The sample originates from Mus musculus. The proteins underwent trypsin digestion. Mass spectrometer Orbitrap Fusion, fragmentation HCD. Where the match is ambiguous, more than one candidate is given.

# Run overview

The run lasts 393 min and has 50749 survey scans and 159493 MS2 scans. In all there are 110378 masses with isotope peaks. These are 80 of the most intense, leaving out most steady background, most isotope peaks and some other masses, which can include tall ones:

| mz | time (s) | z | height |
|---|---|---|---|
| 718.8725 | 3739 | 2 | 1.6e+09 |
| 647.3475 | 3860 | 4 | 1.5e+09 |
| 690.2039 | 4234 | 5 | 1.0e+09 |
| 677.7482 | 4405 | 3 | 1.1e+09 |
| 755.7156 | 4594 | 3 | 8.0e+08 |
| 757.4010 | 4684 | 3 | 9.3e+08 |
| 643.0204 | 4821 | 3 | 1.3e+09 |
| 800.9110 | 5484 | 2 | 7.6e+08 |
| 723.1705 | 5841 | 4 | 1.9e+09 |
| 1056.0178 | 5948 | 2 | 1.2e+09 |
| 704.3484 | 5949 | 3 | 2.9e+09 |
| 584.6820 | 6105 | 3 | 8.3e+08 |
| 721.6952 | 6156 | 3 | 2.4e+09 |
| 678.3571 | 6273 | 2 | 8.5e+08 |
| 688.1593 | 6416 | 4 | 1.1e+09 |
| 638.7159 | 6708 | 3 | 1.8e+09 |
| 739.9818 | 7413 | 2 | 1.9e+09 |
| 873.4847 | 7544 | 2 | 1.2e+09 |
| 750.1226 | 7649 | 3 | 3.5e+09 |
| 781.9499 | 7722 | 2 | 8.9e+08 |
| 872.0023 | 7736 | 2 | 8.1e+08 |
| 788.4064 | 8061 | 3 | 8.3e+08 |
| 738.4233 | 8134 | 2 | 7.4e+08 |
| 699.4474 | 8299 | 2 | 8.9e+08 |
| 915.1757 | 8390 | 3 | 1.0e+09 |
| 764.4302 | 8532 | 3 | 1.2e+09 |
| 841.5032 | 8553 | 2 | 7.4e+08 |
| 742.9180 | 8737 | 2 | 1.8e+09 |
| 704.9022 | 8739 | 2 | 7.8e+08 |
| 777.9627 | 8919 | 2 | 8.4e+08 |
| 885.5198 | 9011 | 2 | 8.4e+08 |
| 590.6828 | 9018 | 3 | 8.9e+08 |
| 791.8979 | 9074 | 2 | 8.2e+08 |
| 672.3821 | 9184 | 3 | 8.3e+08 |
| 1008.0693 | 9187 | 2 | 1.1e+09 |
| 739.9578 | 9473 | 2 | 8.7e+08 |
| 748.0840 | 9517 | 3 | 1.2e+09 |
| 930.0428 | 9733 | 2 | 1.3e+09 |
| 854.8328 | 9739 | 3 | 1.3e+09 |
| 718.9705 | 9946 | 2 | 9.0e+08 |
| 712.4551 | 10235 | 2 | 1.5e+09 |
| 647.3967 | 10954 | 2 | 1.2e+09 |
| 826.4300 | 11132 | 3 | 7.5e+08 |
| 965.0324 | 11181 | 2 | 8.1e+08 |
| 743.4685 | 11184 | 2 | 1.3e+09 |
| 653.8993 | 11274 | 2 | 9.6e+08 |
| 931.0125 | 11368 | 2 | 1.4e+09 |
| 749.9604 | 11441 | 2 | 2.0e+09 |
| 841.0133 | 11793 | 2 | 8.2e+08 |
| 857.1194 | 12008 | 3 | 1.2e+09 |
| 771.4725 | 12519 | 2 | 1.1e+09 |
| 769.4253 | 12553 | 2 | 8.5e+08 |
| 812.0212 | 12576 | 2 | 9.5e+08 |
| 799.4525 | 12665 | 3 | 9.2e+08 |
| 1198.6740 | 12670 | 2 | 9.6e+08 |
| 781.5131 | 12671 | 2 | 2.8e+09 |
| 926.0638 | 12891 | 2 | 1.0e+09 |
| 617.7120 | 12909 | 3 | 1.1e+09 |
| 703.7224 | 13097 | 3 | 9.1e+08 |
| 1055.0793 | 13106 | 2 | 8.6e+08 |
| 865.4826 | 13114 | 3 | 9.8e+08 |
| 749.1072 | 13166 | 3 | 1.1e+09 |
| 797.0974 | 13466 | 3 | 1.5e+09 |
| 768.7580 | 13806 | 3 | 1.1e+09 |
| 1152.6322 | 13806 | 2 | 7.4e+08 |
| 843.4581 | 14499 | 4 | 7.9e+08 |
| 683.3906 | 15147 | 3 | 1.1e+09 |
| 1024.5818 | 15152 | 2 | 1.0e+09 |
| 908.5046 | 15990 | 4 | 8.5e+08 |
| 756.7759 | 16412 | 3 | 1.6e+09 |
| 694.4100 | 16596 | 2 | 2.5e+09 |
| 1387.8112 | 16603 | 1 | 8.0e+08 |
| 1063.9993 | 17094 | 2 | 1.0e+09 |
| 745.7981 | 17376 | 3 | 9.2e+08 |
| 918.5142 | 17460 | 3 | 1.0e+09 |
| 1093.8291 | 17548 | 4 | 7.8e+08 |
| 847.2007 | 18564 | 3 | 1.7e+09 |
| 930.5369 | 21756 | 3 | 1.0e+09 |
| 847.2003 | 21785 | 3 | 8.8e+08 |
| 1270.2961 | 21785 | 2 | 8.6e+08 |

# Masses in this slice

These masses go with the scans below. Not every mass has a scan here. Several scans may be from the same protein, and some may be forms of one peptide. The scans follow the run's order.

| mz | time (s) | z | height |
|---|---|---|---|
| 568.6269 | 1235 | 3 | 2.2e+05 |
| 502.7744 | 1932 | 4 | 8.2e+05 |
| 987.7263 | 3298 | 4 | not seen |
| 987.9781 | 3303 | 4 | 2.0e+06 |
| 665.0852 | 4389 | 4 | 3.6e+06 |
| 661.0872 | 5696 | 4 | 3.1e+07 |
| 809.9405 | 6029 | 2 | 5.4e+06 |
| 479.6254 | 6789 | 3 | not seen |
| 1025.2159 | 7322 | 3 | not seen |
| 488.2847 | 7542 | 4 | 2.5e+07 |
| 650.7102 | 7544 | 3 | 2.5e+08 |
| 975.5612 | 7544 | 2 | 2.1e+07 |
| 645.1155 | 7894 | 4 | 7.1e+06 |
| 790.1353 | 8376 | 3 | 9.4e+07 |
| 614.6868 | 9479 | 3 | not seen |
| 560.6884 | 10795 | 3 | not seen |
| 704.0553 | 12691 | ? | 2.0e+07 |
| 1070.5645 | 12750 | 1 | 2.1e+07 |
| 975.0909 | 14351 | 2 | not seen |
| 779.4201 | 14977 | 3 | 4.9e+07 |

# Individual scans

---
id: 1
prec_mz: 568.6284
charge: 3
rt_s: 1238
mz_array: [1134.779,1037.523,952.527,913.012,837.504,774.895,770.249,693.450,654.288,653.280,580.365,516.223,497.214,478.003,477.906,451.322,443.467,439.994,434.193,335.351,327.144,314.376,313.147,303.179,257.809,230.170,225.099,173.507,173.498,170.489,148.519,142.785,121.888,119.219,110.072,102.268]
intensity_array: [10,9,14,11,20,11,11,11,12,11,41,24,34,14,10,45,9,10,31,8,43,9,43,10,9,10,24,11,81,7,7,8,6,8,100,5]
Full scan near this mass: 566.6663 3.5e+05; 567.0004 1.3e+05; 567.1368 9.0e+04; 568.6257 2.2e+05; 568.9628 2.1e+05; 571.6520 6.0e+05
Assigned peaks: 451.322 y1 +K[+304.2071], 580.365 y2 +E, 693.450 y3 +L, 837.504 y5 +GS, 952.527 y6 +D, 225.099 b2 +HS, 516.223 b4 +QY, 653.280 b5 +H, 327.144 b5++, 434.193 b7++ +VD, 497.214 b9-H2O++, 110.072 imm H
Proposed peptide: HSQYHVDGSLEK[+304.2071]
Confidence: 0.99
From: Serine/threonine-protein phosphatase PGAM5, mitochondrial (Pgam5, Q8BX10)

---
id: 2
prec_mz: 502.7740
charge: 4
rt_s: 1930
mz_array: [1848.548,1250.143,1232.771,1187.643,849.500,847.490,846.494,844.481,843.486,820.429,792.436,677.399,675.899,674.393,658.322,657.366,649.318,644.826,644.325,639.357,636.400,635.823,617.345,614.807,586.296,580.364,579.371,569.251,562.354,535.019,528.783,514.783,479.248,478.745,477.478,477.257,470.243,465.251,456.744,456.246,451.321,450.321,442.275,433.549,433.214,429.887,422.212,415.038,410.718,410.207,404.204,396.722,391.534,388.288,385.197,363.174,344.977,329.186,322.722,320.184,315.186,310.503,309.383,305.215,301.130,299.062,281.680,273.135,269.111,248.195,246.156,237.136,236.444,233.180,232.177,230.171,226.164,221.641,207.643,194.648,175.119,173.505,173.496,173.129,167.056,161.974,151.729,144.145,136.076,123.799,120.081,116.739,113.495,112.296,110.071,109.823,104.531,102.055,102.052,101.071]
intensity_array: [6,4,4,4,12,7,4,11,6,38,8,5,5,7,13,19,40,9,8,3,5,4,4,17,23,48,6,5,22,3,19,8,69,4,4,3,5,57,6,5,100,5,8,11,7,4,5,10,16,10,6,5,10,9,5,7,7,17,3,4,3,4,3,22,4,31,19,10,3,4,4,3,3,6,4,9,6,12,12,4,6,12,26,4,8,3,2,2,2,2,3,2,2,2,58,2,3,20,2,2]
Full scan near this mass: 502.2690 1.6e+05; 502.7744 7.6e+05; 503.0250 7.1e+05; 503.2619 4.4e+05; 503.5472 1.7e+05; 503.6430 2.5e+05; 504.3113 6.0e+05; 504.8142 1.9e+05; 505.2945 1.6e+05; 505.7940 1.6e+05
Against scan 1, this peptide measures about 304.20 Da heavier. Recurring here: scan 1's y1 and y2. Shifted by that mass, divided by the ion's charge: that scan's b4 to 820.429, b5++ to 479.248, b7++ to 586.296.
Assigned peaks: 451.321 y1 +K[+304.2071], 226.164 y1++, 580.364 y2 +E, 442.275 b1 +[+304.2071]-H, 221.641 b1++, 657.366 b3 +SQ, 329.186 b3++, 820.429 b4 +Y, 410.718 b4++, 479.248 b5++ +H, 528.783 b6++ +V, 586.296 b7++ +D, 614.807 b8++ +G, 410.207 b8+++, 658.322 b9++ +S, 562.354 y2-H2O, 281.680 y2-H2O++, 639.357 b3-H2O, 320.184 b3-H2O++, 470.243 b5-H2O++, 649.318 b9-H2O++, 792.436 a4, 237.136 internal HV, 273.135 internal YH-CO, 301.130 internal YH, 101.071 imm Q, 102.055 imm E, 110.071 imm H, 136.076 imm Y, 305.215 whole tag
Proposed peptide: [+304.2071]-HSQYHVDGSLEK[+304.2071]
Confidence: 0.99
From: Serine/threonine-protein phosphatase PGAM5, mitochondrial (Pgam5, Q8BX10)

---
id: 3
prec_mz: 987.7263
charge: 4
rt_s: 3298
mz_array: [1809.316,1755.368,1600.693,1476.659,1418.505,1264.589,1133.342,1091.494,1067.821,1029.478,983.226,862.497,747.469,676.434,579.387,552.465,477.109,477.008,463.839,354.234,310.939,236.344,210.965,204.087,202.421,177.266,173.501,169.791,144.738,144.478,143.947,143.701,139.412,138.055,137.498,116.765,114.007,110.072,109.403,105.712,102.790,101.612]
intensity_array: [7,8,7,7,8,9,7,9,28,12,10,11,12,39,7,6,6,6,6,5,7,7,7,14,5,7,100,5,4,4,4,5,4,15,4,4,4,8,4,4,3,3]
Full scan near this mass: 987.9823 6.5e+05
Assigned peaks: 579.387 y3 +GAK[+304.2071], 676.434 y4 +P, 747.469 y5 +A, 862.497 y6 +D, 1029.478 b21+++, 1067.821 b22+++ +D, 1091.494 b23+++ +A, 983.226 parent-H2O++++, 110.072 imm H
Proposed peptide: [+304.2071]-SDEENLK[+304.2071]EEC[+57.0215]SSTESTQQEHEDAPGAK[+304.2071]
Confidence: 0.60
Other contenders: something else (confidence 0.40)
From: Pleckstrin homology-like domain family B member 1 (Phldb1, Q6PDH0), if the peptide is right

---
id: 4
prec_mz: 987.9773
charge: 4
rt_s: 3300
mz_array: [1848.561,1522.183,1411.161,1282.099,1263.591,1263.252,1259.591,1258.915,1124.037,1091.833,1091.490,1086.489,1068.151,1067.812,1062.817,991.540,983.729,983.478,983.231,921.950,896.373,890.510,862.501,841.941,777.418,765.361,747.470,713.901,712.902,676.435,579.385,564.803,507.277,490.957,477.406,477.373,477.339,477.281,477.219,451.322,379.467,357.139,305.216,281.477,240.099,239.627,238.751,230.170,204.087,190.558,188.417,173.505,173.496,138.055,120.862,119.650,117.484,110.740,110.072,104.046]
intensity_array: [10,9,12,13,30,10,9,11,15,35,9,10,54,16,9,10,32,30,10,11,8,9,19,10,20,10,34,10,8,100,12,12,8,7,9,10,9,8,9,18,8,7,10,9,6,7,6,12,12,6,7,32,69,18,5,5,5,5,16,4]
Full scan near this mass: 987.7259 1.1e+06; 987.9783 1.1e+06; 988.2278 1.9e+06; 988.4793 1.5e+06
Assigned peaks: 451.322 y1 +K[+304.2071], 579.385 y3 +GA, 676.435 y4 +P, 747.470 y5 +A, 862.501 y6 +D, 991.540 y7 +E, 564.803 y8++ +H, 507.277 b2 +[+304.2071]-SD, 765.361 b4 +EE, 712.902 b7++ +NLK[+304.2071], 777.418 b8++ +E, 841.941 b9++ +E, 921.950 b10++ +C[+57.0215], 1124.037 b14++, 1282.099 b17++ +STQ, 1067.812 b22+++, 1091.490 b23+++ +A, 983.231 parent-H2O++++, 983.478 parent-NH3++++, 110.072 imm H, 305.216 whole tag, 983.729 parent-NH3++++ isotope, 1068.151 b22+++ isotope, 1091.833 b23+++ isotope
Proposed peptide: [+304.2071]-SDEENLK[+304.2071]EEC[+57.0215]SSTESTQQEHEDAPGAK[+304.2071] as its M+1 isotope
Confidence: 0.95
From: Pleckstrin homology-like domain family B member 1 (Phldb1, Q6PDH0)

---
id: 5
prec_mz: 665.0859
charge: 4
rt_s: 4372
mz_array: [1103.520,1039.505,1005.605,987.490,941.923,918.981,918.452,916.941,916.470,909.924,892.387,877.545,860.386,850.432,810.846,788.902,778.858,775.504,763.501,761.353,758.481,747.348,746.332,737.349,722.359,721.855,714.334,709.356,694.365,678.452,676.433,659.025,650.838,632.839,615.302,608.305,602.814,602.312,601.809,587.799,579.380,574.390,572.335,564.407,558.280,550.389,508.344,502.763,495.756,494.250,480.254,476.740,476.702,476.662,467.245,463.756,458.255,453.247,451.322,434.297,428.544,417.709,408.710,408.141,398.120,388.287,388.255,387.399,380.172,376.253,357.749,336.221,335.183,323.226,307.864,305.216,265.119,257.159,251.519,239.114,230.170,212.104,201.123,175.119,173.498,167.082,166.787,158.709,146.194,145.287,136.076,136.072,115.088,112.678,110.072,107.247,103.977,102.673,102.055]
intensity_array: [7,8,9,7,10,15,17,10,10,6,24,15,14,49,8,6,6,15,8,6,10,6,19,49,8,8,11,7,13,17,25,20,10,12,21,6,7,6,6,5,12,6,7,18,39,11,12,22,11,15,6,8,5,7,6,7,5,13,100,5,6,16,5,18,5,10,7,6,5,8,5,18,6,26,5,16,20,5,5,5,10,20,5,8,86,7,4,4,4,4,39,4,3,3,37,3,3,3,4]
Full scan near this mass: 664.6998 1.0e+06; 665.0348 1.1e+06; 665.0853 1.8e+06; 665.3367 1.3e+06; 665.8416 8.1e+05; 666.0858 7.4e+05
Assigned peaks: 451.322 y1 +K[+304.2071], 564.407 y2 +I, 678.452 y3 +N, 775.504 y4 +P, 388.255 y4++, 694.365 y9++, 761.353 b10++, 892.387 b12++ +M[+15.9949]D, 941.923 b13++ +V, 434.297 y1-NH3, 758.481 y4-NH3, 102.055 imm E, 110.072 imm H, 136.076 imm Y, 305.216 whole tag
Proposed peptide: [+304.2071]-YEDIC[+57.0215]PSTHNM[+15.9949]DVPNIK[+304.2071]
Confidence: 0.99
From: Eukaryotic translation initiation factor 5A-1 (Eif5a, P63242) (or a close relative)

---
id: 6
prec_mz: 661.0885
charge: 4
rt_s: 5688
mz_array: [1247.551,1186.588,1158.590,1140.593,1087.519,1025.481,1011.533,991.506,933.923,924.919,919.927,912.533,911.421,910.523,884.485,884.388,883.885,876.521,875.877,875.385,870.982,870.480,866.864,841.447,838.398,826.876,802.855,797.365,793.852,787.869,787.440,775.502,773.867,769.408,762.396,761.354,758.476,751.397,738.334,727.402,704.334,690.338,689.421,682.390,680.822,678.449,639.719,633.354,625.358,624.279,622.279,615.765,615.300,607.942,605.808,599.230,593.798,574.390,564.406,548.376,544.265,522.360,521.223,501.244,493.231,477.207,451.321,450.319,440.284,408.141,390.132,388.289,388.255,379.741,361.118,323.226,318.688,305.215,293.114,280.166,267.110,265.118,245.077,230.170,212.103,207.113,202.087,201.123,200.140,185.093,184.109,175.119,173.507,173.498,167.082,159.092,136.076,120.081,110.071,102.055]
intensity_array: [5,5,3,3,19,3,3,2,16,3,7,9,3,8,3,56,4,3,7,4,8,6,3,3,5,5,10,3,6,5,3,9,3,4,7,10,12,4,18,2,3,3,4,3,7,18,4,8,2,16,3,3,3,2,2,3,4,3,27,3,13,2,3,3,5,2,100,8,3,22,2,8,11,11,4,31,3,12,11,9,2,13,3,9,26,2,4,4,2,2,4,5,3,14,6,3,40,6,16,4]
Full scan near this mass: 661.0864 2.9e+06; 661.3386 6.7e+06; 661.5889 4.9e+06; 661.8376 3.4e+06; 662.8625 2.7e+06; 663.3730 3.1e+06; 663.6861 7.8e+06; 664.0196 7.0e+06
Compared with scan 5, this peptide measures about 15.99 Da lighter. Shared peaks include that scan's b10++, y1, y2, y3, y4 and y4++. Moved by the same mass, divided by the ion's charge: scan 5's b12++ to 884.388, b13++ to 933.923.
Assigned peaks: 451.321 y1 +K[+304.2071], 564.406 y2 +I, 678.449 y3 +N, 775.502 y4 +P, 388.255 y4++, 704.334 b9++, 761.354 b10++ +N, 826.876 b11++ +M, 884.388 b12++ +D, 933.923 b13++ +V, 758.476 y4-NH3, 379.741 y4-NH3++, 875.385 b12-H2O++, 875.877 b12-NH3++, 924.919 b13-H2O++, 440.284 a1, 167.082 internal PS-H2O, 184.109 internal PN-CO, 185.093 internal PS, 212.103 internal PN, 245.077 internal ED, 361.118 internal NMD, 102.055 imm E, 110.071 imm H, 136.076 imm Y, 305.215 whole tag
Proposed peptide: [+304.2071]-YEDIC[+57.0215]PSTHNMDVPNIK[+304.2071]
Confidence: 0.99
From: Eukaryotic translation initiation factor 5A-1 (Eif5a, P63242) (or a close relative)

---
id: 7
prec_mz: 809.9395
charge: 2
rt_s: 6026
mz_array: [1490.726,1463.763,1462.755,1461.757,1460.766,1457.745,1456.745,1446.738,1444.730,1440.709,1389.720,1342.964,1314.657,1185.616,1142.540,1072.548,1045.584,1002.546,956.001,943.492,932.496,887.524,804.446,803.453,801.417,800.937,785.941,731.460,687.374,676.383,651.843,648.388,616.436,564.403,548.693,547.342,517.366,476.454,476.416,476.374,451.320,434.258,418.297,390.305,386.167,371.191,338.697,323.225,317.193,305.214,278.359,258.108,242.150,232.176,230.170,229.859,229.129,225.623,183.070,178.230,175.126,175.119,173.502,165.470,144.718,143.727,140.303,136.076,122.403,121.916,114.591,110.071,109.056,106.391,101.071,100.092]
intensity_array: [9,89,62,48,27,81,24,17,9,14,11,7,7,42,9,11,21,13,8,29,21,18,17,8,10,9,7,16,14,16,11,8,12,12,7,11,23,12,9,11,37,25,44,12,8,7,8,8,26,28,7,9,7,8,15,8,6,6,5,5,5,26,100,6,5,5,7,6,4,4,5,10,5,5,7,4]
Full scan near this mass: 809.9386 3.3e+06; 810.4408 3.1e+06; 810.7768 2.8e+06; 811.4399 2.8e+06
Assigned peaks: 175.119 y1 +R, 317.193 y3 +AA, 687.374 y6 +LQE, 943.492 y8 +QQ, 1072.548 y9 +E, 1185.616 y10 +L, 434.258 b1 +[+304.2071]-E, 547.342 b2 +L, 676.383 b3 +E, 804.446 b4 +Q, 932.496 b5 +Q, 1045.584 b6 +L, 229.129 y2-NH3, 648.388 a3, 800.937 parent-H2O++, 801.417 parent-NH3++, 371.191 internal LEQ, 386.167 internal EQQ, 101.071 imm Q, 305.214 whole tag
Proposed peptide: [+304.2071]-ELEQQLQEAAR
Confidence: 0.99
From: Pleckstrin homology-like domain family B member 1 (Phldb1, Q6PDH0)

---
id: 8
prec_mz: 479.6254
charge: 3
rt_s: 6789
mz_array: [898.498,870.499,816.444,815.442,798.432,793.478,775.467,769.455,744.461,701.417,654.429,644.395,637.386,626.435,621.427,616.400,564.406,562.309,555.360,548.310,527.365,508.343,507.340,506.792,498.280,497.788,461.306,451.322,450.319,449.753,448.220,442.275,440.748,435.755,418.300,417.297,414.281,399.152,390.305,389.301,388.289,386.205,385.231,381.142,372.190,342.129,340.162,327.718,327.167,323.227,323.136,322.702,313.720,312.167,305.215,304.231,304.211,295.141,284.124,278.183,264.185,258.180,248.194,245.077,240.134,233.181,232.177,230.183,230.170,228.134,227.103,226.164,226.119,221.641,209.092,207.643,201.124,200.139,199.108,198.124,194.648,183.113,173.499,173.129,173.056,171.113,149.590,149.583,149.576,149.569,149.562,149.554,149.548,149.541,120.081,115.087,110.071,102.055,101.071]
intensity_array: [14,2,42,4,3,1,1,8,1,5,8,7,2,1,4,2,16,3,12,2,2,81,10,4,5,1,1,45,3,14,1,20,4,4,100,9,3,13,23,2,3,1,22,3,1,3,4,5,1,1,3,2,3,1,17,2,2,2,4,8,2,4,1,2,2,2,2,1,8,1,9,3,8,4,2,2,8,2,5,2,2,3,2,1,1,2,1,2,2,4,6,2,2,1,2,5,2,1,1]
Assigned peaks: 451.322 y1 +K[+304.2071], 226.164 y1++, 508.343 y2 +G, 621.427 y3 +L, 793.478 y5 +GD, 418.300 b1 +[+304.2071]-L, 644.395 b3 +PE, 701.417 b4 +G, 816.444 b5 +D, 775.467 y5-H2O, 798.432 b5-H2O, 390.305 a1, 616.400 a3, 171.113 internal LG, 173.056 internal GD, 199.108 internal PE-CO, 209.092 internal PE-H2O, 227.103 internal PE, 284.124 internal PEG, 399.152 internal PEGD, 102.055 imm E, 305.215 whole tag
Proposed peptide: [+304.2071]-LPEGDLGK[+304.2071]
Confidence: 0.99
From: Eukaryotic translation initiation factor 5A-1 (Eif5a, P63242)

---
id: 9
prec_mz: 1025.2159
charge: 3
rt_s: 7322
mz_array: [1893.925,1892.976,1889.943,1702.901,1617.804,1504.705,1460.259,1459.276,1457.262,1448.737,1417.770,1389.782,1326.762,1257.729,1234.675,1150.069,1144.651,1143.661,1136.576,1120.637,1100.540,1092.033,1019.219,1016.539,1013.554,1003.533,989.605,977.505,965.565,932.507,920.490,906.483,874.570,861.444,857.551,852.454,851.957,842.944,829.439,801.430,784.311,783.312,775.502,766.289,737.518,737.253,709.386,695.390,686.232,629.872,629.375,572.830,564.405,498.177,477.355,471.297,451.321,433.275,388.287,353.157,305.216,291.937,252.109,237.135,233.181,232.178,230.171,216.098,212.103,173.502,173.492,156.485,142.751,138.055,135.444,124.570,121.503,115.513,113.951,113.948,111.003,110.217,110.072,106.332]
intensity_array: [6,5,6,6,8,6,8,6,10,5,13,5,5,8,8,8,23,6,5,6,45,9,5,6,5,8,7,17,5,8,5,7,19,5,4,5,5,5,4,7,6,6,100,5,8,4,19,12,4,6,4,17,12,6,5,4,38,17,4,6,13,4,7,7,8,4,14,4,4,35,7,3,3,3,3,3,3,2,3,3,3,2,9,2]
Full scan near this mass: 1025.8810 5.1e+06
Relative to scan 6, the neutral mass is about 432.30 Da heavier. The peaks in common include scan 6's y1, y2 and y4. Shifted by that mass, divided by the ion's charge: scan 6's b9++ to 920.490 (b10++ here), b10++ to 977.505 (b11++ here), b12++ to 1100.540 (b13++ here), b13++ to 1150.069 (b14++ here).
Assigned peaks: 451.321 y1 +K[+304.2071], 564.405 y2 +I, 775.502 y4 +PN, 874.570 y5 +V, 989.605 y6 +D, 1120.637 y7 +M, 1234.675 y8 +N, 737.518 b1 +[+304.2071]-K[+304.2071], 1144.651 b4 +YED, 572.830 b4++, 1257.729 b5 +I, 629.375 b5++, 1417.770 b6 +C[+57.0215], 709.386 b6++, 801.430 b8++ +PS, 1702.901 b9 +T, 851.957 b9++, 920.490 b10++ +H, 977.505 b11++ +N, 1100.540 b13++ +MD, 1150.069 b14++ +V, 857.551 y5-NH3, 842.944 b9-H2O++, 1092.033 b13-NH3++, 1389.782 a6, 1019.219 parent-H2O+++, 212.103 internal PN, 252.109 internal HN, 353.157 internal THN, 498.177 internal HNMD, 110.072 imm H, 305.216 whole tag, 629.872 b5++ isotope, 852.454 b9++ isotope
Proposed peptide: [+304.2071]-K[+304.2071]YEDIC[+57.0215]PSTHNMDVPNIK[+304.2071]
Confidence: 0.99
From: Eukaryotic translation initiation factor 5A-1 (Eif5a, P63242) (or a close relative)

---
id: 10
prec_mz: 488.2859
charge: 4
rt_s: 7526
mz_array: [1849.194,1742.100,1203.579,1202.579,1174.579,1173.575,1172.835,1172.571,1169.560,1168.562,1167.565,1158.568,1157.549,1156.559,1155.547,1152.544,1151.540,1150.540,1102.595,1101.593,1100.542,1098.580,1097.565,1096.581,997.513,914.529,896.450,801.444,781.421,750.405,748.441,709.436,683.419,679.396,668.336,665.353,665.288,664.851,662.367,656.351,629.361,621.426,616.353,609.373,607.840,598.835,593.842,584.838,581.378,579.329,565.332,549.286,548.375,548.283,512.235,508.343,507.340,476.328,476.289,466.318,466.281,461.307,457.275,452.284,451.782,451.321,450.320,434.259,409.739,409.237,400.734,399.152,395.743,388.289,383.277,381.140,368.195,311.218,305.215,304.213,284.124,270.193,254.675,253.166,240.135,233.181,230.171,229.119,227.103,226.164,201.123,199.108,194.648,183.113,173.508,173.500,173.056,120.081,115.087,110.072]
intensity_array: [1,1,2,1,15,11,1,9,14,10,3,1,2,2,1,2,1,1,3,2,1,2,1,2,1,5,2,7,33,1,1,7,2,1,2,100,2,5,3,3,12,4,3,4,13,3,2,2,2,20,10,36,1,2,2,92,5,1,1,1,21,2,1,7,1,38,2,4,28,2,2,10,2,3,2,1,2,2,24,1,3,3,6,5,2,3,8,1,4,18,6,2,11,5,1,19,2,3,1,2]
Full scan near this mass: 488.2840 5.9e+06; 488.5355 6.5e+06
Relative to scan 8, this peptide measures about 513.26 Da heavier. Recurring here: that scan's y1, y1++, y2 and y3.
Assigned peaks: 451.321 y1 +K[+304.2071], 226.164 y1++, 508.343 y2 +G, 254.675 y2++, 621.426 y3 +L, 311.218 y3++, 434.259 b1 +[+304.2071]-E, 549.286 b2 +D, 662.367 b3 +L, 409.739 b4++ +R, 466.281 b5++ +L, 579.329 b7++ +PE, 607.840 b8++ +G, 665.353 b9++ +D, 750.405 b11++ +LG, 801.444 b4-NH3, 400.734 b4-H2O++, 914.529 b5-NH3, 457.275 b5-H2O++, 598.835 b8-H2O++, 656.351 b9-H2O++, 173.056 internal GD, 199.108 internal PE-CO, 201.123 internal DL-CO, 227.103 internal PE, 229.119 internal DL, 270.193 internal LR, 284.124 internal PEG, 383.277 internal LRL, 399.152 internal PEGD, 512.235 internal PEGDL, 305.215 whole tag
Proposed peptide: [+304.2071]-EDLRLPEGDLGK[+304.2071]
Confidence: 0.99
From: Eukaryotic translation initiation factor 5A-1 (Eif5a, P63242)

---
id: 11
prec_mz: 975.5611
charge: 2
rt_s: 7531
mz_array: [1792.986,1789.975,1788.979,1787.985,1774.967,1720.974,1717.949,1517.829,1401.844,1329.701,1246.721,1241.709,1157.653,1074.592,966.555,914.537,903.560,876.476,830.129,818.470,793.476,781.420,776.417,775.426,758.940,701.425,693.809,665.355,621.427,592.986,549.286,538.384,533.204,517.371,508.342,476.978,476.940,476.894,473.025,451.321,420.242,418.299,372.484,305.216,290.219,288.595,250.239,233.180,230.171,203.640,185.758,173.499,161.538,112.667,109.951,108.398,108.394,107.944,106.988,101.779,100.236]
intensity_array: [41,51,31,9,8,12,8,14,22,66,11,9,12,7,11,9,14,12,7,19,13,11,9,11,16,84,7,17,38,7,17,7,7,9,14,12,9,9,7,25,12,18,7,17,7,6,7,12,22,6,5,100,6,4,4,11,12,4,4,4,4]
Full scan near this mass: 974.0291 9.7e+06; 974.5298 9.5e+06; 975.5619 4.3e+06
The same neutral mass as scan 10, at another charge and at about the same time. Recurring here: scan 10's b2, b9++, y1, y2 and y3.
Assigned peaks: 451.321 y1 +K[+304.2071], 508.342 y2 +G, 621.427 y3 +L, 793.476 y5 +GD, 1401.844 y10, 701.425 y10++, 758.940 y11++ +D, 549.286 b2 +[+304.2071]-ED, 818.470 b4 +LR, 1157.653 b7 +LPE, 1329.701 b9 +GD, 665.355 b9++, 914.537 b5-NH3, 966.555 parent-H2O++, 305.216 whole tag
Proposed peptide: [+304.2071]-EDLRLPEGDLGK[+304.2071]
Confidence: 0.99
From: Eukaryotic translation initiation factor 5A-1 (Eif5a, P63242)

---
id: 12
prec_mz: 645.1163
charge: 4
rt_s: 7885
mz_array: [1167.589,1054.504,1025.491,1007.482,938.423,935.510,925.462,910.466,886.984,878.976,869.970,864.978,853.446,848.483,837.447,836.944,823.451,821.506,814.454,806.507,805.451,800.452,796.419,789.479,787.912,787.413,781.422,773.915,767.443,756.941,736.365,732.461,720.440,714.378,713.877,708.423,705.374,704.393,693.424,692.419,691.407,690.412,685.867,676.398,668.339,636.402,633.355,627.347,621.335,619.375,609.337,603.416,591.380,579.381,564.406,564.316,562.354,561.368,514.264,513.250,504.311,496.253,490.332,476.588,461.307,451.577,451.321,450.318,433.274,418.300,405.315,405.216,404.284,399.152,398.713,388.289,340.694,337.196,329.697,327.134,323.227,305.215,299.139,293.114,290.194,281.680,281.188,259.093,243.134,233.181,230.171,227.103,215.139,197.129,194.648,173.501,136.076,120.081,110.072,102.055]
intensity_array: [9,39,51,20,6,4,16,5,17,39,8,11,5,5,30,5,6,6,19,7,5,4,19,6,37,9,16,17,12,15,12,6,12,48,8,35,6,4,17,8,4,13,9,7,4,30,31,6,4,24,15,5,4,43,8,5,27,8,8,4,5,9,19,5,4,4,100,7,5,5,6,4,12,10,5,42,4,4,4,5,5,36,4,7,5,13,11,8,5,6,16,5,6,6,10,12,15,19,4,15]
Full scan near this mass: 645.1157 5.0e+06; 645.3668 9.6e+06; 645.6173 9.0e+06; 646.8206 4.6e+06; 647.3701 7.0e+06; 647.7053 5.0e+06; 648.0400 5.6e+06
Assigned peaks: 451.321 y1 +K[+304.2071], 579.381 y2 +Q, 290.194 y2++, 708.423 y3 +E, 821.506 y4 +I, 720.440 y7++ +GK[+304.2071]E, 514.264 b4, 627.347 b5 +L, 853.446 b7 +PE, 910.466 b8 +G, 1025.491 b9 +D, 513.250 b9++, 814.454 b12++ +LGK[+304.2071], 878.976 b13++ +E, 935.510 b14++ +I, 561.368 y2-H2O, 562.354 y2-NH3, 281.680 y2-NH3++, 690.412 y3-H2O, 496.253 b4-H2O, 609.337 b5-H2O, 1007.482 b9-H2O, 805.451 b12-H2O++, 869.970 b13-H2O++, 102.055 a1, 399.152 internal PEGD, 603.416 internal LGK[+304.2071], 619.375 internal GK[+304.2071]E, 732.461 internal LGK[+304.2071]E, 305.215 whole tag
Proposed peptide: EDLRLPEGDLGK[+304.2071]EIEQK[+304.2071]
Confidence: 0.99
From: Eukaryotic translation initiation factor 5A-1 (Eif5a, P63242)

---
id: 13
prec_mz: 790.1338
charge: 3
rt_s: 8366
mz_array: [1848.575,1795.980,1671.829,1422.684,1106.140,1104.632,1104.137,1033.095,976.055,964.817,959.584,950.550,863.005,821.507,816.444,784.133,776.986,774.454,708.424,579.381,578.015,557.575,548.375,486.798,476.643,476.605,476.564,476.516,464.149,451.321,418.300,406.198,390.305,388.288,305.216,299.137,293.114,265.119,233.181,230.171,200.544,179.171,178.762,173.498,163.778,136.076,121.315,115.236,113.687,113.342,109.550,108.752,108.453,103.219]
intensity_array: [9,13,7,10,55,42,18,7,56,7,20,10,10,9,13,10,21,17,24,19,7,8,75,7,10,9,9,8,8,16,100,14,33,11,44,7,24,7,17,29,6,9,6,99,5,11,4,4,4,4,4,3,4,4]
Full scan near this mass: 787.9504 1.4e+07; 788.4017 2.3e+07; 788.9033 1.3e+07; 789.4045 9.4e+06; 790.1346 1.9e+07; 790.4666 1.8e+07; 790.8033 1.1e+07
Relative to scan 12, this peptide measures about 209.06 Da lighter. Recurring here: that scan's y1, y2, y3 and y4. Moved by the same mass, divided by the ion's charge: scan 12's b5 to 418.300 (b1 here), b9 to 816.444 (b5 here), b13++ to 774.454 (b9++ here).
Assigned peaks: 451.321 y1 +K[+304.2071], 579.381 y2 +Q, 708.424 y3 +E, 821.507 y4 +I, 950.550 y5 +E, 776.986 y8++ +LGK[+304.2071], 863.005 y10++ +GD, 976.055 y12++ +PE, 418.300 b1 +[+304.2071]-L, 816.444 b5, 774.454 b9++, 390.305 a1, 784.133 parent-H2O+++, 305.216 whole tag
Proposed peptide: [+304.2071]-LPEGDLGK[+304.2071]EIEQK[+304.2071]
Confidence: 0.99
From: Eukaryotic translation initiation factor 5A-1 (Eif5a, P63242)

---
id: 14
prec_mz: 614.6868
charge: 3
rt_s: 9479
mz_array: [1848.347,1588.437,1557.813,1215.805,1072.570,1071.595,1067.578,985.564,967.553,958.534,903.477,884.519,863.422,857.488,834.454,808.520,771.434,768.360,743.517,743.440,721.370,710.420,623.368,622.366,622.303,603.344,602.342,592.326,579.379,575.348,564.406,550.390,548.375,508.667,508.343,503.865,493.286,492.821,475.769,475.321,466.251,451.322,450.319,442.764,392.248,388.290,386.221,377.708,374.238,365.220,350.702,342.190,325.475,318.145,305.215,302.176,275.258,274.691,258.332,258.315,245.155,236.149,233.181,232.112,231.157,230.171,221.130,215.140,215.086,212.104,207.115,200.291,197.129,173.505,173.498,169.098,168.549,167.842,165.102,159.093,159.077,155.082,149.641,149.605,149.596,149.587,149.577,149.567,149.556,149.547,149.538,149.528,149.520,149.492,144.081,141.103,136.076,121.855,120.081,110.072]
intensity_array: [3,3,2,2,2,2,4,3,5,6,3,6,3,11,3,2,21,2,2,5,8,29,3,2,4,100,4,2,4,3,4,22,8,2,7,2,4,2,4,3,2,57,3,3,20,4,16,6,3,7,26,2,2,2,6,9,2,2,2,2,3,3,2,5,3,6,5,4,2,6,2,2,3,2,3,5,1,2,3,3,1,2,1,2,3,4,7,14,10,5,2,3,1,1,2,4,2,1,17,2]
Assigned peaks: 451.322 y1 +K[+304.2071], 550.390 y2 +V, 710.420 y3 +C[+57.0215], 857.488 y4 +F, 958.534 y5 +T, 392.248 b1 +[+304.2071]-S, 603.344 b3 +PN, 771.434 b5 +PA, 884.519 b6 +L, 985.564 b7 +T, 967.553 b7-H2O, 575.348 a3, 743.440 a5, 141.103 internal PA-CO, 169.098 internal PA, 197.129 internal LT-H2O, 212.104 internal PN, 215.140 internal LT, 120.081 imm F, 305.215 whole tag
Proposed peptide: [+304.2071]-SPNPALTFC[+57.0215]VK[+304.2071]
Confidence: 0.99
From: Pleckstrin homology-like domain family B member 1 (Phldb1, Q6PDH0)

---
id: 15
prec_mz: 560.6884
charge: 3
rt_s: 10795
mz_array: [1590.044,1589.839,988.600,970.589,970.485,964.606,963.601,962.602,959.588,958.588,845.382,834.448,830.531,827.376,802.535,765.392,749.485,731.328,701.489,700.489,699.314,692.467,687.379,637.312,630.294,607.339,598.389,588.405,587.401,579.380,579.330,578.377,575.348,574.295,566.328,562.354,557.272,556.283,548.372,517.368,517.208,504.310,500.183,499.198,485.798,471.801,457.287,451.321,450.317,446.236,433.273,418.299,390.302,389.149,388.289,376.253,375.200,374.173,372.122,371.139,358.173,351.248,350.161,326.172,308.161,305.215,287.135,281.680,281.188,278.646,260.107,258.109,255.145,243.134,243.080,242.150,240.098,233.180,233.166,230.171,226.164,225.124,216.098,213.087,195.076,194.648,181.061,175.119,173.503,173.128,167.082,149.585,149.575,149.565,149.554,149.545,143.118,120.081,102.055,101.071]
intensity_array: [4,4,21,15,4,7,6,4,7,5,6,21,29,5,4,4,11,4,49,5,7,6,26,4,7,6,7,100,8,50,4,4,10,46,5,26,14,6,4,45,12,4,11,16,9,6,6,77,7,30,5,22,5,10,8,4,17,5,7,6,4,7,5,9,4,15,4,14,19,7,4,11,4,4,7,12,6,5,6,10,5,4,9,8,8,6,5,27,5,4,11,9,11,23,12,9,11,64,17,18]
Assigned peaks: 451.321 y1 +K[+304.2071], 226.164 y1++, 579.380 y2 +Q, 692.467 y3 +I, 749.485 y4 +G, 418.299 b1 +[+304.2071]-L, 517.368 b2 +V, 588.405 b3 +A, 701.489 b4 +L, 830.531 b5 +E, 988.600 b7 +TG, 562.354 y2-NH3, 281.680 y2-NH3++, 970.589 b7-H2O, 390.302 a1, 802.535 a5, 101.071 imm Q, 102.055 imm E, 305.215 whole tag
Proposed peptide: [+304.2071]-LVALETGIQK[+304.2071]
Confidence: 0.99
From: Pleckstrin homology-like domain family B member 1 (Phldb1, Q6PDH0)

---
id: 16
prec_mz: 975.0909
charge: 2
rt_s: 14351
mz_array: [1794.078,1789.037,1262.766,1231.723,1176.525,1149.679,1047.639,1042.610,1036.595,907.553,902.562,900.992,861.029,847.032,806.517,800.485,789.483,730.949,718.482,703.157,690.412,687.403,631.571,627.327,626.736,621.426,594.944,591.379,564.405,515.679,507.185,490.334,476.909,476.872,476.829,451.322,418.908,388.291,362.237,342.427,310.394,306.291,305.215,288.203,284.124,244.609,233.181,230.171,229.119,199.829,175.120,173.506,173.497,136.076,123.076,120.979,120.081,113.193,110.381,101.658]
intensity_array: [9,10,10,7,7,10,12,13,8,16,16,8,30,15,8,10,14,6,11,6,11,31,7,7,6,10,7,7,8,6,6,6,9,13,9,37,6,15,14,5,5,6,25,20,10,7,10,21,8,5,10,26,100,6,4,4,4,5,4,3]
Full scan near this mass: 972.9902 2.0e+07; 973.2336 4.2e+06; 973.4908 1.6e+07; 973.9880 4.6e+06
Assigned peaks: 451.322 y1 +K[+304.2071], 564.405 y2 +L, 621.426 y3 +G, 907.553 y6 +TGQ, 1036.595 y7 +E, 1149.679 y8 +I, 1262.766 y9 +L, 362.237 b1 +[+304.2071]-G, 687.403 b4 +PLD, 800.485 b5 +L, 1042.610 b7 +IE, 789.483 y5-NH3, 305.215 whole tag
Proposed peptide: [+304.2071]-GPLDLIETGQGLK[+304.2071]
Confidence: 0.90
From: Pleckstrin homology-like domain family B member 1 (Phldb1, Q6PDH0)

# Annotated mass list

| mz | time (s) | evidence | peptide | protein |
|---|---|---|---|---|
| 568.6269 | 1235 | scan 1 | HSQYHVDGSLEK[+304.2071] | Pgam5 |
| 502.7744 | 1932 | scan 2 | [+304.2071]-HSQYHVDGSLEK[+304.2071] | Pgam5 |
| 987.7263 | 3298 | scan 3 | [+304.2071]-SDEENLK[+304.2071]EEC[+57.0215]SSTESTQQEHEDAPGAK[+304.2071] (uncertain) | Phldb1, if the peptide is right |
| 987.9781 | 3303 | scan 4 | [+304.2071]-SDEENLK[+304.2071]EEC[+57.0215]SSTESTQQEHEDAPGAK[+304.2071] as its M+1 isotope | Phldb1 |
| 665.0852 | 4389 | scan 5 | [+304.2071]-YEDIC[+57.0215]PSTHNM[+15.9949]DVPNIK[+304.2071] | Eif5a (or a close relative) |
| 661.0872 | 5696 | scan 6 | [+304.2071]-YEDIC[+57.0215]PSTHNMDVPNIK[+304.2071] | Eif5a (or a close relative) |
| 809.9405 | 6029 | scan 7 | [+304.2071]-ELEQQLQEAAR | Phldb1 |
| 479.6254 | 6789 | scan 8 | [+304.2071]-LPEGDLGK[+304.2071] | Eif5a |
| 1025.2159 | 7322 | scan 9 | [+304.2071]-K[+304.2071]YEDIC[+57.0215]PSTHNMDVPNIK[+304.2071] | Eif5a (or a close relative) |
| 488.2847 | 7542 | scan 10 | [+304.2071]-EDLRLPEGDLGK[+304.2071] | Eif5a |
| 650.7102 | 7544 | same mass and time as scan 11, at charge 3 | [+304.2071]-EDLRLPEGDLGK[+304.2071] | Eif5a |
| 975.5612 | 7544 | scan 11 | [+304.2071]-EDLRLPEGDLGK[+304.2071] | Eif5a |
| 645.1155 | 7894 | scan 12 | EDLRLPEGDLGK[+304.2071]EIEQK[+304.2071] | Eif5a |
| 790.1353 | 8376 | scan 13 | [+304.2071]-LPEGDLGK[+304.2071]EIEQK[+304.2071] | Eif5a |
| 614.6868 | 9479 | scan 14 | [+304.2071]-SPNPALTFC[+57.0215]VK[+304.2071] | Phldb1 |
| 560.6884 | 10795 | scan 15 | [+304.2071]-LVALETGIQK[+304.2071] | Phldb1 |
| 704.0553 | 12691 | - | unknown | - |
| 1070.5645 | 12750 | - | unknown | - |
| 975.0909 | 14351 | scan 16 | [+304.2071]-GPLDLIETGQGLK[+304.2071] | Phldb1 |
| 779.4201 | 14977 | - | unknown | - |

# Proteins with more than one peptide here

- Scans 4, 7, 14, 15 and 16: 5 peptides of Pleckstrin homology-like domain family B member 1 (Phldb1, Q6PDH0). These scans cover residues 22-34, 687-713, 741-751, 785-794 and 1326-1336 of its 1371 residues. Scan 3 may belong here too.
- Scans 5, 6, 8, 9, 10, 11, 12 and 13: 6 peptides of Eukaryotic translation initiation factor 5A-1 (Eif5a, P63242). These scans cover residues 68-85 and 110-126 of its 154 residues. 2 of the peptides could also come from a close relative.